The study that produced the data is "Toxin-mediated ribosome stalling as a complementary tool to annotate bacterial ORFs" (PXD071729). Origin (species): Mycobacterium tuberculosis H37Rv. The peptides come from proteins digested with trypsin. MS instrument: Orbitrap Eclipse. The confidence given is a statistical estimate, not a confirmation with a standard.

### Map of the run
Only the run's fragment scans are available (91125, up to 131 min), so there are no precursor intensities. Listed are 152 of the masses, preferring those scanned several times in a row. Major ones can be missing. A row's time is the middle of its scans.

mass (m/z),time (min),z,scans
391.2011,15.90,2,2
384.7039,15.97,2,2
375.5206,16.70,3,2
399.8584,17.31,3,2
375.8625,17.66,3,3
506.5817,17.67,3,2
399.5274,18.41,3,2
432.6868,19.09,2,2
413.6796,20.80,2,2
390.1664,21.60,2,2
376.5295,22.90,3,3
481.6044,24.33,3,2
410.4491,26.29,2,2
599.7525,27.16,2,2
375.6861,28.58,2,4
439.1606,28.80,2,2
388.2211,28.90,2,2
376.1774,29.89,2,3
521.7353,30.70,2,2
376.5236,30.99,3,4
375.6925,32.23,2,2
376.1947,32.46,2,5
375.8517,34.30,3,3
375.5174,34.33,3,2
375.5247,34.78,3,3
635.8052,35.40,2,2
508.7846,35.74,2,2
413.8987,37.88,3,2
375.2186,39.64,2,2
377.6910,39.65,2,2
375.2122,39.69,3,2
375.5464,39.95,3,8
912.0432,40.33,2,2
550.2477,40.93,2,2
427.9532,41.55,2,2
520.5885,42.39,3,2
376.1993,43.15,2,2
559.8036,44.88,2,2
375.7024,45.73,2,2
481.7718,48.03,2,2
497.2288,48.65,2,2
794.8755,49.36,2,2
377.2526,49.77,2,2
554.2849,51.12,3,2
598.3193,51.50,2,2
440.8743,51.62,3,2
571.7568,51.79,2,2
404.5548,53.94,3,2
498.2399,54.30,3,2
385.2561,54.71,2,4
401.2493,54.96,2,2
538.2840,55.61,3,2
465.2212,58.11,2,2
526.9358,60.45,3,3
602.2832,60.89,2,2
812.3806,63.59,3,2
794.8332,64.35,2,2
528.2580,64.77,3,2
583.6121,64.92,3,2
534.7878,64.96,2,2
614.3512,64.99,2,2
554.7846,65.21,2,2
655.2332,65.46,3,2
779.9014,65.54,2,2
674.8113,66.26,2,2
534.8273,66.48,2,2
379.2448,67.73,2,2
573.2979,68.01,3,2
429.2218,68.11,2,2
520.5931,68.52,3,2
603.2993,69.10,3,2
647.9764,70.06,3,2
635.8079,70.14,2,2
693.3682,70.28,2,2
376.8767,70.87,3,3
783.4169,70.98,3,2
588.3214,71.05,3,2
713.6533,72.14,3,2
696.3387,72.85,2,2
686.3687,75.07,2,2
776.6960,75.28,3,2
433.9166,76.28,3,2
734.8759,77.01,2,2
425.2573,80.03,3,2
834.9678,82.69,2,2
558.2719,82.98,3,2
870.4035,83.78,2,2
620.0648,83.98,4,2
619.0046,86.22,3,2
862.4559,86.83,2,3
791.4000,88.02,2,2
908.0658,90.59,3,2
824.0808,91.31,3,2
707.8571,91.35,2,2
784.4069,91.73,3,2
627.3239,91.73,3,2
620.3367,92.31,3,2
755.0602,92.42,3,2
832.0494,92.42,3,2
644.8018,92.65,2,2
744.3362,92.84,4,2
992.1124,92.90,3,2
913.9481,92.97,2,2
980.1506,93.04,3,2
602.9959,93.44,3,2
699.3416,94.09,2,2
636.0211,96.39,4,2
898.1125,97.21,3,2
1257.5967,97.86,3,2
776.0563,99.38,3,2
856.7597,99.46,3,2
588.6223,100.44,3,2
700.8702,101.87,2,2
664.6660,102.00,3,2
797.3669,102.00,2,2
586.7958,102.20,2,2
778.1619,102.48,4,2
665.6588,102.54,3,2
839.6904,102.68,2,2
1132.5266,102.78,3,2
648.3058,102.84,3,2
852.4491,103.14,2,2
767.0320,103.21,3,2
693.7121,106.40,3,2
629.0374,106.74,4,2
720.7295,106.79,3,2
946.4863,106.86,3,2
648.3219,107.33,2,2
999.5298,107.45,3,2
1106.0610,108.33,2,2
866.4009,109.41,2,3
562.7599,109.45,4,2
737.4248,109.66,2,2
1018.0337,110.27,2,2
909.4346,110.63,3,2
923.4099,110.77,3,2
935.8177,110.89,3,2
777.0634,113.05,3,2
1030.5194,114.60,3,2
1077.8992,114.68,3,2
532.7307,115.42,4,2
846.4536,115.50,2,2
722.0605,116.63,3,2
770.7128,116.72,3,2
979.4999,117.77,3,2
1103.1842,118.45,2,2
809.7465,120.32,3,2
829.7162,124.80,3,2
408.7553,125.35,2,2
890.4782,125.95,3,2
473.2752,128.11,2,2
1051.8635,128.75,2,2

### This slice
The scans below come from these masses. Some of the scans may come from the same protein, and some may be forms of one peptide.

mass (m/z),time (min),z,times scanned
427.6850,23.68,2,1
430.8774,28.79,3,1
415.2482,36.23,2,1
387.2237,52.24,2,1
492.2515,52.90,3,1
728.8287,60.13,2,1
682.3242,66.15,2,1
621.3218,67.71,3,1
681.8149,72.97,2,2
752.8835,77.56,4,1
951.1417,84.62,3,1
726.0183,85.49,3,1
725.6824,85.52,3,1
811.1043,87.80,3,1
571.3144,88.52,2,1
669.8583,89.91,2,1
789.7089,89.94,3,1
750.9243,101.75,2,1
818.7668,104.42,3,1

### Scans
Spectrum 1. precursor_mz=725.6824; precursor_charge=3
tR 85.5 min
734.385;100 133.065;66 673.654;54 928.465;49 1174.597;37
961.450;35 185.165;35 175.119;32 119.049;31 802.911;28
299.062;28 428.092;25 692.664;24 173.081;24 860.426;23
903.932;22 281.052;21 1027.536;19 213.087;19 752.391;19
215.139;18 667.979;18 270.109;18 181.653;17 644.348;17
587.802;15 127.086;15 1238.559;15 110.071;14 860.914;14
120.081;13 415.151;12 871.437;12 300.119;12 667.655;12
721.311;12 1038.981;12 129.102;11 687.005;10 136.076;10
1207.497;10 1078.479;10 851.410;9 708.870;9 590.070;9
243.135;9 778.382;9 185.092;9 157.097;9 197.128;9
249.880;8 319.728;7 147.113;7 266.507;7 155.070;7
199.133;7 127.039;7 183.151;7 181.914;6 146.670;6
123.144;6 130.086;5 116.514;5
Ion assignments:
y1 +R 175.119
y6 734.385
y7 +H 871.437
y8 +G 928.465
y9 +V 1027.536
y10 +F 1174.597
y10 2+ 587.802
y11 2+ +I 644.348
y12 2+ +E 708.870
y13 2+ +S 752.391
y14 2+ +T 802.911
y15 2+ +D 860.426
y16 2+ +S 903.932
y17 2+ +D 961.450
y18 3+ +P 673.654
y19 3+ +G 692.664
b2 +VG 157.097
y15-H2O 2+ 851.410
a2 129.102
int. PD-CO 185.092
int. PD 213.087
int. EI-CO 215.139
int. EI 243.135
int. GPD 270.109
int. PDS 300.119
immonium H 110.071
immonium F 120.081
immonium Y 136.076
Peptide call: VGPDSDTSEIFVGHPLYADR 99%
From: AAA+ ATPase domain-containing protein (Rv1204c, O05305)

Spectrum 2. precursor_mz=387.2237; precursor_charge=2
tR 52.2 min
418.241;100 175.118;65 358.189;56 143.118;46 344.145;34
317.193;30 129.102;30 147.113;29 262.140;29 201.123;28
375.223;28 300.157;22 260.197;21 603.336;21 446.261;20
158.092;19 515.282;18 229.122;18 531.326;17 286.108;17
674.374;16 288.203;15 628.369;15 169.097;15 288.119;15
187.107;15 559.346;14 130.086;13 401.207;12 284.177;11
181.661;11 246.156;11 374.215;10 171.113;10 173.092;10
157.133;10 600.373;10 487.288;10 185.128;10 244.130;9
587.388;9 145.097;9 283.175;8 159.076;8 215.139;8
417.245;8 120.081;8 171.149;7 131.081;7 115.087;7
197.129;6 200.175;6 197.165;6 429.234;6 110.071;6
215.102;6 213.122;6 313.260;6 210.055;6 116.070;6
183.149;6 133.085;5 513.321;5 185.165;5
Ion assignments:
y1 +K 147.113
y2 +D 262.140
y3 +L 375.223
y4 +A 446.261
y5 +L 559.346
y6 +D 674.374
b2 +VD 215.102
y1-H2O 129.102
y1-NH3 130.086
y2-H2O 244.130
y4-NH3 429.234
a2 187.107
Peptide call: VDLALDK 99%
From: Mycolic acid methyltransferase MmaA1 (mmaA1, P9WPB1)
Looks chimeric with: KVSAELITAAR, 3+, precursor 386.90. Ions: y1 175.118, y2 246.156, y3 317.193, y4 418.241, b5 515.282, y5 531.326, b6 628.369

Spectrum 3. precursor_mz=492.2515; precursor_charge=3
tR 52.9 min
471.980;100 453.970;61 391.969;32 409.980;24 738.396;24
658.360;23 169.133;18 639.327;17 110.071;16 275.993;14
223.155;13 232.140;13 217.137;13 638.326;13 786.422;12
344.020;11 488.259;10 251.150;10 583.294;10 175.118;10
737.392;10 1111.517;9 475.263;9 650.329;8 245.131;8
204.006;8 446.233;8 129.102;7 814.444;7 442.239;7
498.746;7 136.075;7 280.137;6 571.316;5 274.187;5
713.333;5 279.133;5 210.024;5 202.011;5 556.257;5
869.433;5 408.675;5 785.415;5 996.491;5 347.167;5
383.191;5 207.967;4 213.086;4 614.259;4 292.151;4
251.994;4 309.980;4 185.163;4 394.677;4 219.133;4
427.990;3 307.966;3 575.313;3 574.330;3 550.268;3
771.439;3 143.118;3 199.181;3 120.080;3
Ion assignments:
y1 +R 175.118
y2 +G 232.140
y3 +D 347.167
y4 +V 446.233
y5 +H 583.294
y5 2+ 292.151
y10 996.491
y10 2+ 498.746
y11 +D 1111.517
y11 2+ 556.257
b2 +HL 251.150
b7 650.329
a2 223.155
immonium H 110.071
Peptide call: HLIDGGGLEHVDGR 99%
From: AAA+ ATPase domain-containing protein (Rv1204c, O05305)

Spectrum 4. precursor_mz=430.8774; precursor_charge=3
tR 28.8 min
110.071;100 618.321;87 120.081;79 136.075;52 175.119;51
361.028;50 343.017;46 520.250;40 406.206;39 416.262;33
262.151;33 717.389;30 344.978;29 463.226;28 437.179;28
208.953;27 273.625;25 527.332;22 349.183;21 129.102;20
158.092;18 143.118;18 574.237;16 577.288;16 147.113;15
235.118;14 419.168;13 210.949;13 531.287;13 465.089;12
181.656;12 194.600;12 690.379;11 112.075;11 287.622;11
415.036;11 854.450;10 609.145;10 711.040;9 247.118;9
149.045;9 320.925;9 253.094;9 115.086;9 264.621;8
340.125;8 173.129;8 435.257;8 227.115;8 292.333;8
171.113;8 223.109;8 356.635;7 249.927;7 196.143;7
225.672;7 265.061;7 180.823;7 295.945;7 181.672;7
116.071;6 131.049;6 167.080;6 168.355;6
Ion assignments:
y1 +R 175.119
y3 +QL 416.262
y4 +D 531.287
y5 +S 618.321
y6 +V 717.389
y7 +H 854.450
y10 2+ +PSD 577.288
b2 +HP 235.118
b4 +SD 437.179
b5 +H 574.237
b5 2+ 287.622
y1-NH3 158.092
y9-NH3 2+ 520.250
b4-H2O 419.168
int. SDH 340.125
immonium H 110.071
Peptide call: HPSDHVSDQLR 99%
From: AAA+ ATPase domain-containing protein (Rv1204c, O05305)

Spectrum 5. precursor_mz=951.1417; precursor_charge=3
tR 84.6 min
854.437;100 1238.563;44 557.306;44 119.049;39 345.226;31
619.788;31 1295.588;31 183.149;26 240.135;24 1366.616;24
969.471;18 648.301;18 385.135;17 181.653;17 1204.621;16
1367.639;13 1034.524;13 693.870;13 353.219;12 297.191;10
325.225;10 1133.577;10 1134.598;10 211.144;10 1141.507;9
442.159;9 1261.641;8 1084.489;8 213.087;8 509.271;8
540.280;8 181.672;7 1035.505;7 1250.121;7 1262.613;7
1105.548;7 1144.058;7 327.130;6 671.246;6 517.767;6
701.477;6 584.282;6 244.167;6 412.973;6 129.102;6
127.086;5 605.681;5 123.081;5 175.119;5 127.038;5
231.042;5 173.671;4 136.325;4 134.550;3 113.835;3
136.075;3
Ion assignments:
y1 +R 175.119
y3 +GI 345.226
y5 +PD 557.306
y8 +PAE 854.437
y9 +D 969.471
y10 +D 1084.489
y11 +G 1141.507
y12 +P 1238.563
y12 2+ 619.788
y13 +G 1295.588
y13 2+ 648.301
y14 +A 1366.616
y23 2+ 1144.058
y25 2+ +PD 1250.121
b3 +AAP 240.135
b4 +I 353.219
b14 2+ 693.870
y5-NH3 540.280
a4 325.225
int. PI-CO 183.149
int. PI 211.144
int. PD 213.087
int. PAK 297.191
int. GPGD 327.130
int. PGDD 385.135
int. PDPAK 509.271
Peptide call: AAPIPDPAKPDELAVAGPGDDPAEPDGIR 99%
From: Phosphatidylglycerol--prolipoprotein diacylglyceryl transferase (lgt, P9WK93)

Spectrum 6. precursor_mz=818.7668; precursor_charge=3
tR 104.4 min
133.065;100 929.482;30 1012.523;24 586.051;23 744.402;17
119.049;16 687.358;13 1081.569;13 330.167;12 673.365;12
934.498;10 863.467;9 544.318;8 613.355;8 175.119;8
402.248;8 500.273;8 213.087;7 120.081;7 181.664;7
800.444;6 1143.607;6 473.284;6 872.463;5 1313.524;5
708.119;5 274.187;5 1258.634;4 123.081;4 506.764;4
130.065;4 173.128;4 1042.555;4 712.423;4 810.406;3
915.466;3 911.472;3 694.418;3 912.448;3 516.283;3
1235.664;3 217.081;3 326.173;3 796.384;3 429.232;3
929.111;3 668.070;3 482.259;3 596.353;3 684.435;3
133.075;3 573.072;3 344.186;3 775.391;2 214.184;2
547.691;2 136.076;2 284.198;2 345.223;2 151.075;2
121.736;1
Ion assignments:
y1 +R 175.119
y2 +V 274.187
y3 +A 345.223
y4 +G 402.248
y5 +A 473.284
y6 +A 544.318
y7 +E 673.365
y8 +A 744.402
y9 +Q 872.463
y10 +G 929.482
y11 +L 1042.555
y12 +T 1143.607
y13 +D 1258.634
b2 +TD 217.081
b3 +L 330.167
b4 +V 429.232
b5 +A 500.273
b6 +L 613.355
b7 +V 712.423
y10-H2O 911.472
y10-NH3 912.448
b5-H2O 482.259
b7-H2O 694.418
int. LVA 284.198
Peptide call: TDLVALVGGEQLDTLGQAEAAGAVR 99%
From: AAA+ ATPase domain-containing protein (Rv1204c, O05305)

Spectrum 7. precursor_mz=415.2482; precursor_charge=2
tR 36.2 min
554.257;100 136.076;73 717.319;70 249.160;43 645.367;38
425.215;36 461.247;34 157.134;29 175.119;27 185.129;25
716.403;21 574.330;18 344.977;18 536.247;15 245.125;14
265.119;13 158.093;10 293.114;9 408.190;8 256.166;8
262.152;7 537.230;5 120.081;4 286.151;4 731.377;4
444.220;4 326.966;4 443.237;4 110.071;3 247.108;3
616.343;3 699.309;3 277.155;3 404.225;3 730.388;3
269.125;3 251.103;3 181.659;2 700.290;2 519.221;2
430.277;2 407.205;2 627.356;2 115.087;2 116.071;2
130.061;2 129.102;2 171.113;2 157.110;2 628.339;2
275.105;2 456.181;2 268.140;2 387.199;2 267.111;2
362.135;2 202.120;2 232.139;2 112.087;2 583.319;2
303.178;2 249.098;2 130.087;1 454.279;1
Ion assignments:
y1 +R 175.119
y2 +Q 303.178
y3 +T 404.225
y4 +G 461.247
y5 +I 574.330
y6 +A 645.367
y7 +A 716.403
b2 +LA 185.129
b3 +A 256.166
y1-H2O 157.110
y1-NH3 158.093
y2-NH3 286.151
y3-NH3 387.199
y4-H2O 443.237
y4-NH3 444.220
y6-H2O 627.356
y6-NH3 628.339
a2 157.134
immonium R-NH3 112.087
Peptide call: LAAIGTQR 99%
From: Mycolic acid methyltransferase MmaA1 (mmaA1, P9WPB1)

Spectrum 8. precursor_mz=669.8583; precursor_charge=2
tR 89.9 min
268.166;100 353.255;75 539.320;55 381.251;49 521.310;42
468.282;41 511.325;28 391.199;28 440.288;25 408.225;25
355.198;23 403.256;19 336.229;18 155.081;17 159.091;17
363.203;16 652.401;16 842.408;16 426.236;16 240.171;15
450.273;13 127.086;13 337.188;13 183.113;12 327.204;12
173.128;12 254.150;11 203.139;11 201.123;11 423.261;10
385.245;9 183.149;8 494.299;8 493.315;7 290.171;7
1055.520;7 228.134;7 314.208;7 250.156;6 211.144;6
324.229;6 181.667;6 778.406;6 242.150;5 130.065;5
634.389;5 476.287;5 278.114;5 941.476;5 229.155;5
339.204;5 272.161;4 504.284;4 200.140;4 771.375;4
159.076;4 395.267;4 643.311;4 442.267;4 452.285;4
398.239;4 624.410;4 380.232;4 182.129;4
Ion assignments:
y5 643.311
y6 +Q 771.375
y7 +A 842.408
y8 +V 941.476
y9 +N 1055.520
b4 398.239
y7-CH4SO 778.406
b4-H2O 380.232
Peptide call: GLINVAQFTM[+15.9949]TK 90%
From: Mycolic acid methyltransferase MmaA1 (mmaA1, P9WPB1)

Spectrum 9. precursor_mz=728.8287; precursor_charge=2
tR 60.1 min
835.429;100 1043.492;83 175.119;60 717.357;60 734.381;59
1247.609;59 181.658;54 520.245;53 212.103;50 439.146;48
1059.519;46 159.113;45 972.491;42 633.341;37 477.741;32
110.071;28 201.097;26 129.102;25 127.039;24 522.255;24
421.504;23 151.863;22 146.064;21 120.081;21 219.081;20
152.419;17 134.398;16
Ion assignments: nothing assigned
Peptide call: unidentified

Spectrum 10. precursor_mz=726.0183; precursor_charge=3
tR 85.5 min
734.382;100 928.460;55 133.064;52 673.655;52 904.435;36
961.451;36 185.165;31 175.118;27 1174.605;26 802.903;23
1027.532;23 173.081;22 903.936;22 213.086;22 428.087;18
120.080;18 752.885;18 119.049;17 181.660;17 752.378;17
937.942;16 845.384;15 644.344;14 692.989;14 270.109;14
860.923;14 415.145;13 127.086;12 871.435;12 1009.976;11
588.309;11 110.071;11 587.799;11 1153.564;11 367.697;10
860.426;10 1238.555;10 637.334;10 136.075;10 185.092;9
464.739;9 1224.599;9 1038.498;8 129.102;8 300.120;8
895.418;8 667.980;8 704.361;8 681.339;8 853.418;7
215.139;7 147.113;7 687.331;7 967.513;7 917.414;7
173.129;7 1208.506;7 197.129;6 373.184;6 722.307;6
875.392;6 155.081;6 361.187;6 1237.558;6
Ion assignments:
y1 +R 175.118
y3 +AD 361.187
y5 +LY 637.334
y6 +P 734.382
y6 2+ 367.697
y7 +H 871.435
y8 +G 928.460
y8 2+ 464.739
y9 +V 1027.532
y10 +F 1174.605
y10 2+ 587.799
y11 2+ +I 644.344
y13 2+ +SE 752.378
y14 2+ +T 802.903
y15 2+ +D 860.426
y16 2+ +S 903.936
y17 2+ +D 961.451
y18 2+ +P 1009.976
y18 3+ 673.655
y19 2+ +G 1038.498
y7-H2O 853.418
y16-NH3 2+ 895.418
a2 129.102
int. GP-CO 127.086
int. GP 155.081
int. PD-CO 185.092
int. PD 213.086
int. GPD 270.109
int. PDS 300.120
int. PDSD 415.145
immonium H 110.071
immonium F 120.080
immonium Y 136.075
y13 2+ iso1 752.885
y15 2+ iso1 860.923
y16 2+ iso1 904.435
Peptide call: VGPDSDTSEIFVGHPLYADR as its M+1 isotope 99%
From: AAA+ ATPase domain-containing protein (Rv1204c, O05305)

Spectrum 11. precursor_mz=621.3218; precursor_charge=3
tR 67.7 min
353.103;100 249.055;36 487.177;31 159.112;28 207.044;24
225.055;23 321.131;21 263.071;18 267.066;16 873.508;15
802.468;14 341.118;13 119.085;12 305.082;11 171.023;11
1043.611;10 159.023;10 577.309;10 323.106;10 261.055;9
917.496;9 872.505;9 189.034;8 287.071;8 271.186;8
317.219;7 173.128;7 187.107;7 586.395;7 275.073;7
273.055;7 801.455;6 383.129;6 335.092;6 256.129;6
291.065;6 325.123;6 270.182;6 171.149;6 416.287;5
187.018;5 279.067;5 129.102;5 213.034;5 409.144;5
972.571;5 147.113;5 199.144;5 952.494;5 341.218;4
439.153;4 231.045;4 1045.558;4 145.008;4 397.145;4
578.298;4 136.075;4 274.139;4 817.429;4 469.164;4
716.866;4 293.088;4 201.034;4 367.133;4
Ion assignments: nothing assigned
Peptide call: unknown

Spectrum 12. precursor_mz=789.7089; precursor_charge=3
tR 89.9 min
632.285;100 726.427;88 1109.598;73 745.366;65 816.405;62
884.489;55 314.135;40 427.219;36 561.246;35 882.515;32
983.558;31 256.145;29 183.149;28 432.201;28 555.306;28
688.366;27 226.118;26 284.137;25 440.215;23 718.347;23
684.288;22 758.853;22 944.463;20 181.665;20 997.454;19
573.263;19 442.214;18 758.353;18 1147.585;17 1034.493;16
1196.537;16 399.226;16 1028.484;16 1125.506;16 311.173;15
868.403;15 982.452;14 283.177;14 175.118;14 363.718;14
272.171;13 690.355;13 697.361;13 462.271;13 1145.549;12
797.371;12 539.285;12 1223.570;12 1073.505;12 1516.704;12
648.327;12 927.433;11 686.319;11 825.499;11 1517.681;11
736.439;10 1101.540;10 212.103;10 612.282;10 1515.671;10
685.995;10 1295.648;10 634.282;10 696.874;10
Ion assignments:
y1 +R 175.118
y2 +P 272.171
y3 +C[+57.0215] 432.201
y4 +E 561.246
y5 +A 632.285
y6 +I 745.366
y7 +A 816.405
y8 +Q 944.463
y9 +E 1073.505
b3 +TDP 314.135
b4 +I 427.219
b11 1223.570
y8-NH3 927.433
a4 399.226
int. PVDQ 440.215
int. PVDQED 684.288
Peptide call: TDPIPVDQEDLAEQAIAEC[+57.0215]PR 99%
From: Ferredoxin (fdxD, I6X7H4)
Looks chimeric with: GEPWPQPVPEPAFK, 2+, precursor 789.90. Ions: y4 462.271, y6 688.366, y8 884.489, y10 1109.598

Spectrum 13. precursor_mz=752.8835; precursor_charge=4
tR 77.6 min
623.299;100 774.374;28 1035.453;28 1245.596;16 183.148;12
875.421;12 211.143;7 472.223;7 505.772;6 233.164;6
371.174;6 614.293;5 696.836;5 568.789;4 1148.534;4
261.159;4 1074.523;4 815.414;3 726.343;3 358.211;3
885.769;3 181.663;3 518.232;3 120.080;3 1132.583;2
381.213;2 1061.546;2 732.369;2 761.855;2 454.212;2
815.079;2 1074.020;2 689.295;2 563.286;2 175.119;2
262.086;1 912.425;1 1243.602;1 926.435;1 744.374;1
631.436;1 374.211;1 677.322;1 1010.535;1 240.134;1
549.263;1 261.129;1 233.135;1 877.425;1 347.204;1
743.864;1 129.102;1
Ion assignments:
y1 +R 175.119
y9 1010.535
y9 2+ 505.772
y10 2+ +D 563.286
y14 2+ 726.343
y21 2+ 1074.020
y24 3+ +PAK 815.079
y26 3+ +PD 885.769
b3 +AAP 240.134
b23-H2O 2+ 1074.523
b26-NH3 2+ 1245.596
y24 3+ iso1 815.414
Peptide call: AAPIPDPAKPDELAVAGPGDDPAEPDGIRR as its M+1 isotope 90%
From: Phosphatidylglycerol--prolipoprotein diacylglyceryl transferase (lgt, P9WK93)

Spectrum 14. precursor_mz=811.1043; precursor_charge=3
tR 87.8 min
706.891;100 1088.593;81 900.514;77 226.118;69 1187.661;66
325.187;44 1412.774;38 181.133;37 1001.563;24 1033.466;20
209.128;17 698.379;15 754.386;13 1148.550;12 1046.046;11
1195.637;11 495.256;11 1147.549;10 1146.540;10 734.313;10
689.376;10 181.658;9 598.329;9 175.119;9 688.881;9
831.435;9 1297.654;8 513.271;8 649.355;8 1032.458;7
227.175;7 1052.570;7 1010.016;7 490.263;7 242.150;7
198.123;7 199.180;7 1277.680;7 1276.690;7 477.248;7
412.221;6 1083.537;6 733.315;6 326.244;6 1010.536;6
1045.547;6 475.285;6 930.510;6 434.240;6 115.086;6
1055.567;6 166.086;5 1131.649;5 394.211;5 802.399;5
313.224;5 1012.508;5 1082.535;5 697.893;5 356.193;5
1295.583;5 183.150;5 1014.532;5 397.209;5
Ion assignments:
y1 +R 175.119
y7 831.435
y8 +V 930.510
y19 2+ 1010.016
y20 2+ +A 1045.547
b3 +LAG 242.150
b22-H2O 2+ 1055.567
y20 2+ iso1 1046.046
Peptide call: LAGVAAM[+15.9949]NPVHGPGLVVTLQDAQR as its M+1 isotope 35%
From: Probable conserved membrane protein (Rv0012, L0T243), if the peptide is right

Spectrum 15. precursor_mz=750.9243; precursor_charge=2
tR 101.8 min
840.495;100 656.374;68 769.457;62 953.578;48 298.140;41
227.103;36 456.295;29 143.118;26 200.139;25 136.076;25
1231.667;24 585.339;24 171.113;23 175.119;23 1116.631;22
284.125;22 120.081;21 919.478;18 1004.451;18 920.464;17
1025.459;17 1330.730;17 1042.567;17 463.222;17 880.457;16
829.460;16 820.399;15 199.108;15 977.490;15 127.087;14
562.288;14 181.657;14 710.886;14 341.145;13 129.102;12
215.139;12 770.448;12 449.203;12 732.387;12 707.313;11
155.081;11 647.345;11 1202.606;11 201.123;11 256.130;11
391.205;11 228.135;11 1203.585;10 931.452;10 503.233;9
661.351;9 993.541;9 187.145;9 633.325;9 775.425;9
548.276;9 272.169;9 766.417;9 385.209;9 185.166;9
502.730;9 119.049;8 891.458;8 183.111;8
Ion assignments:
y1 +R 175.119
y4 +PLA 456.295
y5 +E 585.339
y6 +A 656.374
y7 +I 769.457
y8 +A 840.495
y9 +L 953.578
y10 +Y 1116.631
y11 +D 1231.667
y12 +V 1330.730
b2 +AV 171.113
b4 +VD 385.209
b5 +Y 548.276
b6 +L 661.351
b7 +A 732.387
a2 143.118
int. EP-CO 199.108
int. EP 227.103
int. AEP 298.140
int. DYLA 463.222
immonium Y 136.076
Peptide call: AVVDYLAIAEPLAR 99%
From: AAA+ ATPase domain-containing protein (Rv1204c, O05305)

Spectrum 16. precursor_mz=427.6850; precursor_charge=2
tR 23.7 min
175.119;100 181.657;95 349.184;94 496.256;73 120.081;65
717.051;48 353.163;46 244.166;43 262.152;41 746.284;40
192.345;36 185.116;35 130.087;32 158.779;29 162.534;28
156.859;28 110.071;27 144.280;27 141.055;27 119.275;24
Ion assignments:
y1 +R 175.119
y2 +S 262.152
y3 +S 349.184
y4 +F 496.256
immonium F 120.081
Peptide call: QDDFSSR 95%
From: Phosphatidylglycerol--prolipoprotein diacylglyceryl transferase (lgt, P9WK93)

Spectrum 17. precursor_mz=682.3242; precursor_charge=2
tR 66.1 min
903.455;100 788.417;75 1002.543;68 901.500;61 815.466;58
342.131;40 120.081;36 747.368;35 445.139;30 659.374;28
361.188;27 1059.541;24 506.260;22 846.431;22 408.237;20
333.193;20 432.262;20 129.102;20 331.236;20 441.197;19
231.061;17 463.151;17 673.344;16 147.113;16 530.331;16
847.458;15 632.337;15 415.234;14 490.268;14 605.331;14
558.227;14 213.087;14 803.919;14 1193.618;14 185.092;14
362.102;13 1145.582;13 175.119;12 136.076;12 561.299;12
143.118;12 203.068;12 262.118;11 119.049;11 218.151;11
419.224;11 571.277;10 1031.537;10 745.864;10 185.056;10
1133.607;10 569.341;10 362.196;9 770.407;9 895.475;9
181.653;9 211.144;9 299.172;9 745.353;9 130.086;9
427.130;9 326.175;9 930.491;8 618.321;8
Ion assignments:
y1 +K 147.113
y2 +A 218.151
y3 +L 331.236
y5 +AQ 530.331
y6 +E 659.374
y7 +E 788.417
y8 +L 901.500
y9 +T 1002.543
b2 +DD 231.061
b3 +M 362.102
b4 +T 463.151
y1-H2O 129.102
y1-NH3 130.086
y7-H2O 770.407
b4-H2O 445.139
b5-H2O 558.227
a2 203.068
Peptide call: DDMTLEEAQLAK 99%
From: Mycolic acid methyltransferase MmaA1 (mmaA1, P9WPB1)
Looks chimeric with: DPEVVQAYNTDPLVHHGR, 3+, precursor 683.00. Ions: y1 175.119, b2 213.087, b3 342.131, b4 441.197, y4 506.260, y5 605.331, y7 815.466, y8 930.491, y9 1031.537, y10 1145.582

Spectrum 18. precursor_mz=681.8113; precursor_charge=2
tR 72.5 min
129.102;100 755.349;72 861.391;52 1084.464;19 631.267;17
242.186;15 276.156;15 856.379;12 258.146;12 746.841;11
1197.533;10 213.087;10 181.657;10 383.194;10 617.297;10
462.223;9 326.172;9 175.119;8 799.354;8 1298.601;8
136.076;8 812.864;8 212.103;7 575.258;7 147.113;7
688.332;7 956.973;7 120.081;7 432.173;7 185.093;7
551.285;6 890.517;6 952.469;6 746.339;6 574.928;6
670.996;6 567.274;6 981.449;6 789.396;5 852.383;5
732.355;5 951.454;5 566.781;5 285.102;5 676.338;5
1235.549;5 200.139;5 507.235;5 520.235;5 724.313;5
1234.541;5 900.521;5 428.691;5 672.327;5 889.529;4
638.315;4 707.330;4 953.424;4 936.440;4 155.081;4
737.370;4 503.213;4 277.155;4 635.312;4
Ion assignments:
y6 635.312
y7 +P 732.355
b2 +M[+15.9949]H 285.102
b3 +F 432.173
b4 +A 503.213
b5 +Q 631.267
b7 +PA 799.354
b8 +G 856.379
b8 2+ 428.691
b9 +P 953.424
y6-H2O 617.297
immonium F 120.081
immonium Y 136.076
Peptide call: M[+15.9949]HFAQPAGPLDY 90%
From: Probable conserved membrane protein (Rv0012, L0T243)

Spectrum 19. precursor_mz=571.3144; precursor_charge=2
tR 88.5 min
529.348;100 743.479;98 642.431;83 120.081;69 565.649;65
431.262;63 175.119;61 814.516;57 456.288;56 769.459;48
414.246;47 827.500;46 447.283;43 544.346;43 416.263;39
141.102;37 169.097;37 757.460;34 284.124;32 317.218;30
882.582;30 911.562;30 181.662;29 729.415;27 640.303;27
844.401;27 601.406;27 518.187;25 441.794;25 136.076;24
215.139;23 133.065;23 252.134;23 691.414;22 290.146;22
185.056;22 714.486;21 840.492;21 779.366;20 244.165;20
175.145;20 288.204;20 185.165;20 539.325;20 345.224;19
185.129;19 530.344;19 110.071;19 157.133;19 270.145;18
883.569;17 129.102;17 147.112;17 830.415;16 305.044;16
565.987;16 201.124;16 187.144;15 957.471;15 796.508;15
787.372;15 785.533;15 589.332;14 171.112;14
Ion assignments:
y1 +R 175.119
y2 +I 288.204
y3 +G 345.224
y4 +A 416.263
y5 +I 529.348
y6 +L 642.431
y7 +T 743.479
y8 +A 814.516
y9 +P 911.562
y9 2+ 456.288
y8-H2O 796.508
y9-H2O 2+ 447.283
int. PAT-H2O 252.134
int. PAT 270.145
int. DPA 284.124
Peptide call: DDPATLIAGIR 99%
From: Phosphatidylglycerol--prolipoprotein diacylglyceryl transferase (lgt, P9WK93)

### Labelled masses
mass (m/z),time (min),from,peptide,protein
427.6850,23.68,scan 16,QDDFSSR,lgt
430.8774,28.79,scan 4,HPSDHVSDQLR,AAA+ ATPase domain-containing protein (O05305)
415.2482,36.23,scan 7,LAAIGTQR,mmaA1
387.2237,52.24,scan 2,VDLALDK,mmaA1
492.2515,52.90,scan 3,HLIDGGGLEHVDGR,AAA+ ATPase domain-containing protein (O05305)
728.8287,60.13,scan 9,not assigned,-
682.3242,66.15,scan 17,DDMTLEEAQLAK,mmaA1
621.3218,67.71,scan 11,not assigned,-
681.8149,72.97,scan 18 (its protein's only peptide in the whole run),M[+15.9949]HFAQPAGPLDY,Probable conserved membrane protein (L0T243) (rests on one peptide)
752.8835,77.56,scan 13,AAPIPDPAKPDELAVAGPGDDPAEPDGIRR as its M+1 isotope,lgt
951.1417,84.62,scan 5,AAPIPDPAKPDELAVAGPGDDPAEPDGIR,lgt
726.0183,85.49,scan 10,VGPDSDTSEIFVGHPLYADR as its M+1 isotope,AAA+ ATPase domain-containing protein (O05305)
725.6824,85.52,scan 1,VGPDSDTSEIFVGHPLYADR,AAA+ ATPase domain-containing protein (O05305)
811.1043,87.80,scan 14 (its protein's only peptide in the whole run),LAGVAAM[+15.9949]NPVHGPGLVVTLQDAQR as its M+1 isotope (only a guess),"Probable conserved membrane protein (L0T243), if the peptide is right (rests on one peptide)"
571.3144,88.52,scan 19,DDPATLIAGIR,lgt
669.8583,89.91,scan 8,GLINVAQFTM[+15.9949]TK,mmaA1
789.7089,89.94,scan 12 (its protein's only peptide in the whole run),TDPIPVDQEDLAEQAIAEC[+57.0215]PR,fdxD (rests on one peptide)
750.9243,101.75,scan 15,AVVDYLAIAEPLAR,AAA+ ATPase domain-containing protein (O05305)
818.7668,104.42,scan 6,TDLVALVGGEQLDTLGQAEAAGAVR,AAA+ ATPase domain-containing protein (O05305)

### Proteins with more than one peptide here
- Scans 1, 3, 4, 6, 10 and 15: 5 peptides of AAA+ ATPase domain-containing protein (Rv1204c, O05305). These scans cover residues 199-212, 240-298 and 322-332 of its 562 residues.
- Scans 2, 7, 8 and 17: 4 peptides of Mycolic acid methyltransferase MmaA1 (mmaA1, P9WPB1). These scans cover residues 40-58, 106-113 and 275-286 of its 286 residues.
- Scans 5, 13, 16 and 19: 4 peptides of Phosphatidylglycerol--prolipoprotein diacylglyceryl transferase (lgt, P9WK93). These scans cover residues 245-255 and 420-456 of its 468 residues.